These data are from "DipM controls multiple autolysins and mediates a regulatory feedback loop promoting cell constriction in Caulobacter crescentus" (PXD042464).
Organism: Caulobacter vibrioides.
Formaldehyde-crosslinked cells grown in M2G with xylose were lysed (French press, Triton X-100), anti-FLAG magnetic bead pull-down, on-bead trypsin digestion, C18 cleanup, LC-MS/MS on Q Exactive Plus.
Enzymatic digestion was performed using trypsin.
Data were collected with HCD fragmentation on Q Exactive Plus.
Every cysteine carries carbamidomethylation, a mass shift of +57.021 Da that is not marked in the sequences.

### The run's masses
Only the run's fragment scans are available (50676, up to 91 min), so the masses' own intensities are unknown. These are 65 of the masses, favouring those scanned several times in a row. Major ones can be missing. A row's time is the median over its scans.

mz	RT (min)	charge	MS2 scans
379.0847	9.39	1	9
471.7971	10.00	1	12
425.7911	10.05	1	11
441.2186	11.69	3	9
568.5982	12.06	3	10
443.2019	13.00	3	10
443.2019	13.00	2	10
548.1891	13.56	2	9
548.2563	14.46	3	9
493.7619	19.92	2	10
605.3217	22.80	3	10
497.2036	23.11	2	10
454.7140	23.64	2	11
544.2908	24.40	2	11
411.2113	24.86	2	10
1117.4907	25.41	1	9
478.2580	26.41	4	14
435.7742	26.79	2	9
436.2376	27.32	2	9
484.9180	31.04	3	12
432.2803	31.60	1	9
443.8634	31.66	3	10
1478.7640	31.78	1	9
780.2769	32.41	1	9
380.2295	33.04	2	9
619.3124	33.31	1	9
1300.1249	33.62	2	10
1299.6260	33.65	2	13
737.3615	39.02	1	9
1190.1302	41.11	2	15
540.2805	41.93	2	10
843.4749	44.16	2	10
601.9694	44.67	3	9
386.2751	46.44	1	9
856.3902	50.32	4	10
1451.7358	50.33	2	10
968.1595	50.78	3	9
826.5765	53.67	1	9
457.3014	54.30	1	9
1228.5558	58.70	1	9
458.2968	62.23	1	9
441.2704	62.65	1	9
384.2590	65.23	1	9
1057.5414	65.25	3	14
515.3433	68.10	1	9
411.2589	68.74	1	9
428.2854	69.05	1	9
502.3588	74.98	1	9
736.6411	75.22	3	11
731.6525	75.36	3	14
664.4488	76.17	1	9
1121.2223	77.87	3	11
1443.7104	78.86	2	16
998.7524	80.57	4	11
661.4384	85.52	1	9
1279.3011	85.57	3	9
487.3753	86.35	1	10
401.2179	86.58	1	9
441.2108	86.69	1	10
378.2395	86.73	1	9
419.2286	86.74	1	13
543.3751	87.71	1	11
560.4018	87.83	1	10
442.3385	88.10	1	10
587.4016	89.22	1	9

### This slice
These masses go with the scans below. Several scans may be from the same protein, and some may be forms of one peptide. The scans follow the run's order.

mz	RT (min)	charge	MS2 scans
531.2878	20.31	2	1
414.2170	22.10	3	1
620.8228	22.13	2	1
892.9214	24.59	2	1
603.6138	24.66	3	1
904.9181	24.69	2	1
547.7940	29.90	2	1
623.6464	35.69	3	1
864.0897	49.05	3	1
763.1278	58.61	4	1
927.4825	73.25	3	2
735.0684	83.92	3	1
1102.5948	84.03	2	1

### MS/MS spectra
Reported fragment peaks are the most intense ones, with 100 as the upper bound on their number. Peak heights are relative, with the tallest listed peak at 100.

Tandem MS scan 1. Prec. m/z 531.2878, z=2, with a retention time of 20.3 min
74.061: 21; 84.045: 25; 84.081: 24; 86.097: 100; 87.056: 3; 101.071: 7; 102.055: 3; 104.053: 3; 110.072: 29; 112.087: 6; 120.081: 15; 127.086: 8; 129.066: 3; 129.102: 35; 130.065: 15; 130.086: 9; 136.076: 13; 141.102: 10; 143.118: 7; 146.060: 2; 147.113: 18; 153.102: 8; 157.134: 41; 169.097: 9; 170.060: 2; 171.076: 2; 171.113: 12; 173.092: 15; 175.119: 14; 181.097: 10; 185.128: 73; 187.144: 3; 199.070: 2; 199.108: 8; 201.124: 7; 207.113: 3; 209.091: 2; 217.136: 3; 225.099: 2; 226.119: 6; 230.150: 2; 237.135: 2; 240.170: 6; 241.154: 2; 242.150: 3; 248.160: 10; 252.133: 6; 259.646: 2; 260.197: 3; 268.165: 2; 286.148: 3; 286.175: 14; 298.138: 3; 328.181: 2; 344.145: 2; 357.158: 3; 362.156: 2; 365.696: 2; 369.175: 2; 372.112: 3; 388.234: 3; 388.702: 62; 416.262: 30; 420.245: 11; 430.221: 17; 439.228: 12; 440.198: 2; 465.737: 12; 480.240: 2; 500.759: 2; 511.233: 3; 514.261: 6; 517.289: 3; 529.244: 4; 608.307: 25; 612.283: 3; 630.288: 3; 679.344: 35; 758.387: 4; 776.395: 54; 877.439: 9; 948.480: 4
ID: LATPAGMTATK
Posterior probability: 0.99
Ion assignments: 74.06 [imm T], 84.08 [imm K-NH3], 86.10 [imm L/I], 101.07 [int(AG-CO)], 104.05 [imm M], 129.07 [int(AG)], 129.10 [y1-H2O], 130.09 [y1-NH3], 141.10 [int(PA-CO)], 147.11 [y1], 157.13 [a2], 169.10 [int(PA)], 171.11 [int(TP-CO)], 173.09 [int(AT)], 181.10 [int(TP-H2O)], 185.13 [b2], 199.11 [int(TP)], 226.12 [int(PAG)], 230.15 [y2-H2O], 248.16 [y2], 268.17 [b3-H2O], 286.18 [b3], 357.16 [int(PAGM)], 388.70 [y8++], 420.25 [y4], 430.22 [y9-H2O++], 439.23 [y9++], 465.74 [y10-H2O++], 529.24 [int(PAGMTA)], 608.31 [y6], 679.34 [y7], 758.39 [y8-H2O], 776.40 [y8], 877.44 [y9], 948.48 [y10]

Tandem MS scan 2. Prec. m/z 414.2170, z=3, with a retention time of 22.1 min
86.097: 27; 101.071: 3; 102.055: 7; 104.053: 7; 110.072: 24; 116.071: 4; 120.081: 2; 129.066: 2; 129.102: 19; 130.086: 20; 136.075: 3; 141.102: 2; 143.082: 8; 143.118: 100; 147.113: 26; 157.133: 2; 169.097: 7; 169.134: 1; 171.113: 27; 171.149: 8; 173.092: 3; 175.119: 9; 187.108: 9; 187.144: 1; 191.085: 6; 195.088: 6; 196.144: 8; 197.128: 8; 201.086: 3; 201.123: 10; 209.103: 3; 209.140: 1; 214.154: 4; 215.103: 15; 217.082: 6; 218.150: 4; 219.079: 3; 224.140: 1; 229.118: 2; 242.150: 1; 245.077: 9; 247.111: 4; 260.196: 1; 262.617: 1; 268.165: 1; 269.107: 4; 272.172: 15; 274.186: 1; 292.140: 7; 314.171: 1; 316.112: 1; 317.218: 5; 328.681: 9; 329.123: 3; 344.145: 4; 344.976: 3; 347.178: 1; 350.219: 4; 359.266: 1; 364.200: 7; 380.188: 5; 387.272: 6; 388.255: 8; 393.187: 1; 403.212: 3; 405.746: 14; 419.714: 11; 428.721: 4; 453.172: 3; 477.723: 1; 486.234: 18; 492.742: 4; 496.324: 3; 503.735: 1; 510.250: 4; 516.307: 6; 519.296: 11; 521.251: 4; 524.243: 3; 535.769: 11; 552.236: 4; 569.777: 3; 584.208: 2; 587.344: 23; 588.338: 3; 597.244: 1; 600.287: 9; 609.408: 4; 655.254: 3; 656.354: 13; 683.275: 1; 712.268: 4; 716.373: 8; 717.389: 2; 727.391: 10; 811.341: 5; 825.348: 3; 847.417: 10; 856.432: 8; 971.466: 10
ID: AVVDEAHMAGIK
Posterior probability: 0.99
Ion assignments: 86.10 [imm L/I], 101.07 [int(AG-CO)], 102.06 [imm E], 104.05 [imm M], 110.07 [imm H], 129.07 [int(AG)], 129.10 [y1-H2O], 130.09 [y1-NH3], 143.12 [a2], 147.11 [y1], 171.11 [b2], 173.09 [int(EA-CO)], 187.11 [int(VD-CO)], 201.09 [int(EA)], 209.10 [int(AH)], 215.10 [int(VD)], 217.08 [int(DE-CO)], 242.15 [int(AGI)], 245.08 [int(DE)], 260.20 [y2], 269.11 [int(HM)], 314.17 [int(VVD)], 316.11 [int(DEA)], 317.22 [y3], 328.68 [y6++], 344.15 [int(VDE)], 364.20 [y7++], 388.26 [y4], 419.71 [y8-H2O++], 428.72 [y8++], 453.17 [int(DEAH)], 477.72 [y9-NH3++], 486.23 [y9++], 519.30 [y5], 535.77 [y10++], 656.35 [y6], 727.39 [y7], 856.43 [y8], 971.47 [y9]

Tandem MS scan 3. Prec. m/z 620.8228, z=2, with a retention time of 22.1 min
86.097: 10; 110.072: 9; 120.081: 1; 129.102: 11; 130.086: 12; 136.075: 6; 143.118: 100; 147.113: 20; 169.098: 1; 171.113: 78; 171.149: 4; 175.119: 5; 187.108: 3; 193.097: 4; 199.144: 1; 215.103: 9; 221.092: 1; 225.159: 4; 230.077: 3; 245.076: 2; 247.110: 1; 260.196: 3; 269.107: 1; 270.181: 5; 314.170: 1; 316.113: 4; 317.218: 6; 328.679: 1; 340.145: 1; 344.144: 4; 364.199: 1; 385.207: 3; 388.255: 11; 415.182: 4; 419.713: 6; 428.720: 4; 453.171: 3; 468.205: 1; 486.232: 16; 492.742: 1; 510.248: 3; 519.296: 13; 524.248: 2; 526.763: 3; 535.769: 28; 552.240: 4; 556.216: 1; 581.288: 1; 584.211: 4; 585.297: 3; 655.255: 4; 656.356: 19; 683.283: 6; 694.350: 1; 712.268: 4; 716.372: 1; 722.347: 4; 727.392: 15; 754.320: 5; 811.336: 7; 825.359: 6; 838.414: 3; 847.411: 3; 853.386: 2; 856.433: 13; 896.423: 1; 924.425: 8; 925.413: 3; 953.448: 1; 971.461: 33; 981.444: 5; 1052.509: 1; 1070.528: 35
The same neutral mass as scan 2, in a different charge state and at about the same time. Shared peaks include that scan's y6++, y7, y7++, y8, y8++, y9, y9++ and y10++.
ID: AVVDEAHMAGIK
Posterior probability: 0.99
Ion assignments: 86.10 [imm L/I], 110.07 [imm H], 129.10 [y1-H2O], 130.09 [y1-NH3], 143.12 [a2], 147.11 [y1], 171.11 [b2], 171.15 [int(VV-CO)], 187.11 [int(VD-CO)], 199.14 [int(VV)], 215.10 [int(VD)], 245.08 [int(DE)], 260.20 [y2], 269.11 [int(HM)], 270.18 [b3], 314.17 [int(VVD)], 316.11 [int(DEA)], 317.22 [y3], 328.68 [y6++], 340.15 [int(AHM)], 344.14 [int(VDE)], 364.20 [y7++], 385.21 [b4], 388.26 [y4], 415.18 [int(VDEA)], 419.71 [y8-H2O++], 428.72 [y8++], 453.17 [int(DEAH)], 486.23 [y9++], 519.30 [y5], 526.76 [y10-H2O++], 535.77 [y10++], 656.36 [y6], 694.35 [a7], 722.35 [b7], 727.39 [y7], 853.39 [b8], 856.43 [y8], 896.42 [a9], 924.43 [b9], 953.45 [y9-H2O], 971.46 [y9], 981.44 [b10], 1052.51 [y10-H2O], 1070.53 [y10]

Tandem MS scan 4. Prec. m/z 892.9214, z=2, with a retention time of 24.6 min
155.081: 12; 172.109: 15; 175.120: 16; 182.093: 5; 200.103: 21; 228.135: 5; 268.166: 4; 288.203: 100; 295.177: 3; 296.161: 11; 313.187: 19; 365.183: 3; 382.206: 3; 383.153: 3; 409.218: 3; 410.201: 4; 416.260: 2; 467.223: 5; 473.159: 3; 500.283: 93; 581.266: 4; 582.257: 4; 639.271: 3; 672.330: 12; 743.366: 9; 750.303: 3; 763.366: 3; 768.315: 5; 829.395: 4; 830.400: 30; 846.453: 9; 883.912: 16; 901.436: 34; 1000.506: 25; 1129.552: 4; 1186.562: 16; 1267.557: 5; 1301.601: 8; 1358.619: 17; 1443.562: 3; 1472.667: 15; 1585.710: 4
ID: QALNGDGEVASAGDPDIR
Posterior probability: 0.99
Ion assignments: 172.11 [a2], 175.12 [y1], 182.09 [b2-H2O], 200.10 [b2], 228.14 [int(LN)], 288.20 [y2], 295.18 [b3-H2O], 296.16 [b3-NH3], 313.19 [b3], 409.22 [b4-H2O], 410.20 [b4-NH3], 467.22 [b5-NH3], 500.28 [y4], 581.27 [b6-H2O], 582.26 [b6-NH3], 639.27 [b7-NH3], 672.33 [y6], 743.37 [y7], 768.32 [b8-NH3], 830.40 [y8], 883.91 [parent-H2O++], 901.44 [y9], 1000.51 [y10], 1129.55 [y11], 1186.56 [y12], 1267.56 [b14-H2O], 1301.60 [y13], 1358.62 [y14], 1472.67 [y15]

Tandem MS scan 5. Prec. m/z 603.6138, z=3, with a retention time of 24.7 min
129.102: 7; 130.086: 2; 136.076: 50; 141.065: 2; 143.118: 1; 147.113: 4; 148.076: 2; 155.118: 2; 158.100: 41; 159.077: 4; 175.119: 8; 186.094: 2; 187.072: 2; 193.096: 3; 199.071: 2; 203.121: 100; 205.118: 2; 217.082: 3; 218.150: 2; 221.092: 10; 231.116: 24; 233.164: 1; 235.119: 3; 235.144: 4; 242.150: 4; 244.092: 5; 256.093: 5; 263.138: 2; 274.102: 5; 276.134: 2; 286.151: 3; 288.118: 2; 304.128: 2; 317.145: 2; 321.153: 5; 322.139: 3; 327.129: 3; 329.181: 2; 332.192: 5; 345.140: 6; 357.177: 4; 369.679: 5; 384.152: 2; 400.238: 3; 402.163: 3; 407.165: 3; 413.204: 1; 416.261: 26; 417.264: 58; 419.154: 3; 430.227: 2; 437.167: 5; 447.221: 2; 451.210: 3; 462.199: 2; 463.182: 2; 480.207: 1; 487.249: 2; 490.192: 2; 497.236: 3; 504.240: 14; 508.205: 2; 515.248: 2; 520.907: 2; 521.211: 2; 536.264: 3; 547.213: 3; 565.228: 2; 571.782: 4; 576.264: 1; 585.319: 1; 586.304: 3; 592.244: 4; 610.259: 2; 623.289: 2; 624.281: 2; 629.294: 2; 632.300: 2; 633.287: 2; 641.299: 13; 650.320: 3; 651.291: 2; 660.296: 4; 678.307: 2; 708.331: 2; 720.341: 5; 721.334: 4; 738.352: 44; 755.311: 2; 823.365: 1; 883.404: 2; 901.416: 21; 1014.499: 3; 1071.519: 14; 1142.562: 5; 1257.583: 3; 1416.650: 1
ID: MVYGTDAGIYPHGDNAK
Posterior probability: 0.99
Ion assignments: 129.10 [y1-H2O], 130.09 [y1-NH3], 136.08 [imm Y], 141.07 [int(GT-H2O)], 147.11 [y1], 159.08 [int(GT)], 187.07 [int(DA)], 193.10 [int(YG-CO)], 199.07 [int(TD-H2O)], 203.12 [a2], 217.08 [int(TD)], 218.15 [y2], 221.09 [int(YG)], 231.12 [b2], 235.12 [int(PH)], 235.14 [int(VY-CO)], 242.15 [int(AGI)], 244.09 [int(DAG)], 256.09 [int(GTD-H2O)], 263.14 [int(VY)], 274.10 [int(GTD)], 288.12 [int(TDA)], 304.13 [int(YGT-H2O)], 321.15 [y6++], 322.14 [int(YGT)], 332.19 [y3], 345.14 [int(GTDA)], 357.18 [int(DAGI)], 369.68 [y7++], 407.17 [int(PHGD)], 437.17 [int(YGTD)], 447.22 [y4], 451.21 [y8++], 504.24 [y5], 521.21 [int(PHGDN)], 536.26 [y10++], 571.78 [y11++], 592.24 [int(PHGDNA)], 623.29 [y6-H2O], 629.29 [y12++], 641.30 [y6], 708.33 [y14++], 720.34 [y7-H2O], 738.35 [y7], 883.40 [y8-H2O], 901.42 [y8], 1014.50 [y9], 1071.52 [y10], 1142.56 [y11], 1257.58 [y12]

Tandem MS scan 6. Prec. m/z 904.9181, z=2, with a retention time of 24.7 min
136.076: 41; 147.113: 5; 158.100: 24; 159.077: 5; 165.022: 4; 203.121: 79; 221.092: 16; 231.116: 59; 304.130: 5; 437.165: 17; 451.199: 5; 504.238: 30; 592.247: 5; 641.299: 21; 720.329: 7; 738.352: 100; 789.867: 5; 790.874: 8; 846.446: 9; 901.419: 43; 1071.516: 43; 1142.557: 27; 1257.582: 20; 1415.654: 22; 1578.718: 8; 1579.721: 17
Same neutral mass as scan 5, at another charge and at about the same time. Shared peaks include scan 5's y1, y5, y6, y7, y8, y10, y11 and y12.
ID: MVYGTDAGIYPHGDNAK
Posterior probability: 0.99
Ion assignments: 136.08 [imm Y], 147.11 [y1], 159.08 [int(GT)], 203.12 [a2], 221.09 [int(YG)], 231.12 [b2], 437.17 [int(YGTD)], 451.20 [b4], 504.24 [y5], 592.25 [int(PHGDNA)], 641.30 [y6], 738.35 [y7], 789.87 [y15++], 901.42 [y8], 1071.52 [y10], 1142.56 [y11], 1257.58 [y12], 1415.65 [y14], 1578.72 [y15]

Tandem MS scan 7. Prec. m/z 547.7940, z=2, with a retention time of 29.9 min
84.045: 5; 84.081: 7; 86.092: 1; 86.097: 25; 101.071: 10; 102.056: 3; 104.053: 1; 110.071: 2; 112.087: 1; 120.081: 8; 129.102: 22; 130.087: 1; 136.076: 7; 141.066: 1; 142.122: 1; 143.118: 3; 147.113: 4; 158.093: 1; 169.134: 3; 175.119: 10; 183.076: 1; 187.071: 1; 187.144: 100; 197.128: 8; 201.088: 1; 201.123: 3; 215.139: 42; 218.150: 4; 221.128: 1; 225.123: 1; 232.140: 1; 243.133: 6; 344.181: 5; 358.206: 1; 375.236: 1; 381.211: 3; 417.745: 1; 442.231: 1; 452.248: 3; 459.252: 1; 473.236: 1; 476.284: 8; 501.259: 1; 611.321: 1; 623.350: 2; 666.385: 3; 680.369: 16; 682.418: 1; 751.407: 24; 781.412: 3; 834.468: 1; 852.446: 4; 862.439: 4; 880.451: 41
ID: TLEAGFTTVR
Posterior probability: 0.99
Ion assignments: 84.05 [imm E-H2O], 86.10 [imm L/I], 102.06 [imm E], 112.09 [imm R-NH3], 120.08 [imm F], 158.09 [y1-NH3], 175.12 [y1], 183.08 [int(EA-H2O)], 187.14 [a2], 197.13 [b2-H2O], 201.09 [int(EA)], 201.12 [int(TV)], 215.14 [b2], 225.12 [int(LE-H2O)], 243.13 [int(LE)], 344.18 [b3], 358.21 [y3-NH3], 375.24 [y3], 459.25 [y4-NH3], 476.28 [y4], 623.35 [y5], 680.37 [y6], 751.41 [y7], 862.44 [y8-H2O], 880.45 [y8]

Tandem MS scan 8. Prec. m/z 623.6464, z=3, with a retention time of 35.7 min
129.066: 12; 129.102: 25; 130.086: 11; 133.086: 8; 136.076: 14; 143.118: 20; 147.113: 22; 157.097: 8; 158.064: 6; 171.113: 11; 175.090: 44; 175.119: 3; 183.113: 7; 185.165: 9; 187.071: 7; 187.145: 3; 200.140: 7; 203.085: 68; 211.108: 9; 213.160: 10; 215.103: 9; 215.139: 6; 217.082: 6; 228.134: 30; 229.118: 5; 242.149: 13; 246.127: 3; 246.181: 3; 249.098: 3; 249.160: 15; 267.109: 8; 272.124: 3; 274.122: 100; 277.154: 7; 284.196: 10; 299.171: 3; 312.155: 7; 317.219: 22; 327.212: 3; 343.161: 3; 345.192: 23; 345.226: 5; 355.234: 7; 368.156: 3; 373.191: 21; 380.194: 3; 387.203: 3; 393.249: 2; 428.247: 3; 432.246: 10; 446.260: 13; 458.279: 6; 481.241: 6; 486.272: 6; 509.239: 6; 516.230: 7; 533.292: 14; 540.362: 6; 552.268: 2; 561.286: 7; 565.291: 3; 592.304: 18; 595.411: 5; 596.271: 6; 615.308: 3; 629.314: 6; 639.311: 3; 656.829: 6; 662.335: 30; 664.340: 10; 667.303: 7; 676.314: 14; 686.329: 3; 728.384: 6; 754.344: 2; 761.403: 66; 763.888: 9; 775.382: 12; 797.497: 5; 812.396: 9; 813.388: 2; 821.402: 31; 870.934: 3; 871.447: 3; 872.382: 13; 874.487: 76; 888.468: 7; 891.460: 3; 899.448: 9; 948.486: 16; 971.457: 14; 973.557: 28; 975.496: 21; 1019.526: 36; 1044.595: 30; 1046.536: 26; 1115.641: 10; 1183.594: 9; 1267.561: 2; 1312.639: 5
ID: AGVDTIEHASLVDDEGIK
Posterior probability: 0.99
Ion assignments: 129.07 [b2], 129.10 [y1-H2O], 130.09 [y1-NH3], 147.11 [y1], 200.14 [a3], 228.13 [b3], 272.12 [int(GVD)], 317.22 [y3], 343.16 [b4], 380.19 [int(IEH)], 428.25 [y4-H2O], 446.26 [y4], 481.24 [int(TIEH)], 561.29 [y5], 592.30 [y11++], 656.83 [y12++], 676.31 [y6], 686.33 [b7], 763.89 [y14++], 775.38 [y7], 812.40 [y15-H2O++], 821.40 [y15++], 870.93 [y16++], 871.45 [y8-NH3], 888.47 [y8], 899.45 [y17++], 975.50 [y9], 1046.54 [y10], 1183.59 [y11], 1312.64 [y12]
Another precursor seems to contribute: VQAGGAVFGDIGR, 2+, precursor 623.83. Ions: 175.12 [y1], 299.17 [b3], 345.23 [y3], 664.34 [y6], 948.49 [y10], 1019.53 [y11]

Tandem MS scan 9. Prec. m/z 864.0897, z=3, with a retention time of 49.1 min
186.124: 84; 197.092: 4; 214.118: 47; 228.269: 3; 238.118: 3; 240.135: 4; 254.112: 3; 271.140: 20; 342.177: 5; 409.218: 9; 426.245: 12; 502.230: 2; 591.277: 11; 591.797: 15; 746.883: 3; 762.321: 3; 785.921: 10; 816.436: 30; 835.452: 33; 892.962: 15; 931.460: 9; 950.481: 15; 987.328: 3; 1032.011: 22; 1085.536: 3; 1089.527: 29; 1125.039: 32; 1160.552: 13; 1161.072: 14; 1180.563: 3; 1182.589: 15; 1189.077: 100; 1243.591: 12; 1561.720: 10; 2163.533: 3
ID: NVGAADYDDVGLREAIDAGYVPGPR
Posterior probability: 0.99
Ion assignments: 186.12 [a2], 197.09 [b2-NH3], 214.12 [b2], 254.11 [b3-NH3], 271.14 [b3], 342.18 [b4], 409.22 [y4-NH3], 426.25 [y4], 785.92 [y15++], 816.44 [y8], 835.45 [y16++], 892.96 [y17++], 931.46 [y9], 950.48 [y18++], 1032.01 [y19++], 1089.53 [y20++], 1125.04 [y21++], 1160.55 [y22++], 1180.56 [y23-NH3++], 1189.08 [y23++]

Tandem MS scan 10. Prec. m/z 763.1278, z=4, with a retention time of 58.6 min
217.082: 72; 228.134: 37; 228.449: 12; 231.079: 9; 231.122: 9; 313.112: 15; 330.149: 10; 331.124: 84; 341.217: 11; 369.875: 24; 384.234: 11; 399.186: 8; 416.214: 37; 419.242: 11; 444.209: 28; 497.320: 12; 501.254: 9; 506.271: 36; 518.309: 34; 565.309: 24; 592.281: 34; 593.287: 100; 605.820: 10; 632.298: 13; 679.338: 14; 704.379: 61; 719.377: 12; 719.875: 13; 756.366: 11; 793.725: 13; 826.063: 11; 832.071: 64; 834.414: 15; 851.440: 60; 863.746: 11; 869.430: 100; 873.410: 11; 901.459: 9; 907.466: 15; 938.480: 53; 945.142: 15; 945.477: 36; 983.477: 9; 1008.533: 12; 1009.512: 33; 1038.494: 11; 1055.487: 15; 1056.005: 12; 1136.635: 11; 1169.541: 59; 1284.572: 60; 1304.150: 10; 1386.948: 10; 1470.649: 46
ID: TDNILNIRPPSETKWDCASFGEVMLR
Posterior probability: 0.99
Ion assignments: 217.08 [b2], 228.13 [int(NI)], 313.11 [b3-H2O], 331.12 [b3], 341.22 [int(NIL)], 384.23 [int(NIR)], 416.21 [a4], 419.24 [y3], 444.21 [b4], 497.32 [int(LNIR)], 518.31 [y4], 704.38 [y6], 793.73 [y20+++], 834.41 [y7-NH3], 851.44 [y7], 869.43 [y22+++], 938.48 [y8], 945.14 [y24+++], 945.48 [y24+++ isotope], 983.48 [y25+++], 1009.51 [y9], 1055.49 [y18++], 1169.54 [y10], 1284.57 [y11], 1470.65 [y12]

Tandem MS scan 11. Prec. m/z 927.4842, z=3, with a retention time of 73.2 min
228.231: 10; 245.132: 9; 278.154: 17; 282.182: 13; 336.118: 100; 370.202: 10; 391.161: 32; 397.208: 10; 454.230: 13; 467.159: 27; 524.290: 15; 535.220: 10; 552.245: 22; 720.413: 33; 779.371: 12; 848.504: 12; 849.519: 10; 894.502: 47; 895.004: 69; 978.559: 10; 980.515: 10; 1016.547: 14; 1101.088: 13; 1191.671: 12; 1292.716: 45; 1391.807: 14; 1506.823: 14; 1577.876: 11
ID: YGDMIAVAGDPLADVTTLEKPVFVMK
Posterior probability: 0.99
Ion assignments: 245.13 [int(MI)], 278.15 [y2], 282.18 [int(PLA)], 336.12 [b3], 397.21 [int(DPLA)], 467.16 [b4], 524.29 [y4], 720.41 [y6], 848.50 [y7], 894.50 [y16++], 895.00 [y16++ isotope], 980.52 [y18++], 1101.09 [y21++], 1191.67 [y10], 1292.72 [y11], 1391.81 [y12], 1506.82 [y13], 1577.88 [y14]

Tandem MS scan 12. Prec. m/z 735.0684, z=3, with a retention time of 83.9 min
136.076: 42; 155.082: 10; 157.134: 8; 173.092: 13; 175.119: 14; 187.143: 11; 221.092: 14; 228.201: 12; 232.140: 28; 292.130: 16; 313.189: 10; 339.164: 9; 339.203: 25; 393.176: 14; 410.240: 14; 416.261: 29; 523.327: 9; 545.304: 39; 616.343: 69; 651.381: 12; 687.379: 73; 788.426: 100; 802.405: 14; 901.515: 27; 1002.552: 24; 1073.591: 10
ID: YGATPLQAIQSATLTAAEALGR
Posterior probability: 0.90
Ion assignments: 136.08 [imm Y], 155.08 [int(AT-H2O)], 173.09 [int(AT)], 175.12 [y1], 221.09 [b2], 232.14 [y2], 292.13 [b3], 313.19 [int(LQA)], 339.20 [int(PLQ)], 393.18 [b4], 410.24 [int(PLQA)], 416.26 [y4], 523.33 [int(PLQAI)], 545.30 [y5], 616.34 [y6], 651.38 [int(PLQAIQ)], 687.38 [y7], 788.43 [y8], 802.41 [b8], 901.52 [y9], 1002.55 [y10], 1073.59 [y11]

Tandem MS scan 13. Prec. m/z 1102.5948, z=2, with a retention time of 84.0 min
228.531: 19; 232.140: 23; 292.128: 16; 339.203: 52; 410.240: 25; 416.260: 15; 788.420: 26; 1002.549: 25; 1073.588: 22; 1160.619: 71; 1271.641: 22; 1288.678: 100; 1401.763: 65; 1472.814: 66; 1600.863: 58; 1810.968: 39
ID: YGATPLQAIQSATLTAAEALGR at M+1
Posterior probability: 0.99
Ion assignments: 232.14 [y2], 292.13 [b3], 339.20 [int(PLQ)], 410.24 [int(PLQA)], 416.26 [y4], 788.42 [y8], 1002.55 [y10], 1073.59 [y11], 1160.62 [y12], 1271.64 [y13-NH3], 1288.68 [y13], 1401.76 [y14], 1472.81 [y15], 1600.86 [y16]

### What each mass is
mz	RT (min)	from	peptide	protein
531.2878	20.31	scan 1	LATPAGMTATK	Sialic acid-specific 9-O-acetylesterase (A0A0H3C4Q6)
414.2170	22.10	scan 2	AVVDEAHMAGIK	L-lysine/L-arginine carboxypeptidase (A0A0H3CAM5)
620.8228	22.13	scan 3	AVVDEAHMAGIK	L-lysine/L-arginine carboxypeptidase (A0A0H3CAM5)
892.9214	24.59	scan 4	QALNGDGEVASAGDPDIR	Sialic acid-specific 9-O-acetylesterase (A0A0H3C4Q6)
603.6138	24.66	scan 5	MVYGTDAGIYPHGDNAK	L-lysine/L-arginine carboxypeptidase (A0A0H3CAM5)
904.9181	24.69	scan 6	MVYGTDAGIYPHGDNAK	L-lysine/L-arginine carboxypeptidase (A0A0H3CAM5)
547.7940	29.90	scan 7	TLEAGFTTVR	L-lysine/L-arginine carboxypeptidase (A0A0H3CAM5)
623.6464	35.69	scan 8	AGVDTIEHASLVDDEGIK	L-lysine/L-arginine carboxypeptidase (A0A0H3CAM5)
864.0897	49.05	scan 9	NVGAADYDDVGLREAIDAGYVPGPR	L-lysine/L-arginine carboxypeptidase (A0A0H3CAM5)
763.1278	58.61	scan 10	TDNILNIRPPSETKWDCASFGEVMLR	2-dehydro-3-deoxygluconokinase (A0A0H3C7R2)
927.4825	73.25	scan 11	YGDMIAVAGDPLADVTTLEKPVFVMK	L-lysine/L-arginine carboxypeptidase (A0A0H3CAM5)
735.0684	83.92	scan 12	YGATPLQAIQSATLTAAEALGR	L-lysine/L-arginine carboxypeptidase (A0A0H3CAM5)
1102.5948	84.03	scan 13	YGATPLQAIQSATLTAAEALGR at M+1	L-lysine/L-arginine carboxypeptidase (A0A0H3CAM5)

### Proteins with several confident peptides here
- Scans 1 and 4: 2 peptides of Sialic acid-specific 9-O-acetylesterase (CCNA_00840, A0A0H3C4Q6). These scans cover residues 120-137 and 602-612 of its 641 residues.
- Scans 2, 3, 5, 6, 7, 8, 9, 11, 12 and 13: 7 peptides of L-lysine/L-arginine carboxypeptidase (CCNA_02754, A0A0H3CAM5). These scans cover residues 126-160, 240-251, 268-285, 342-358, 366-387 and 399-424 of its 432 residues.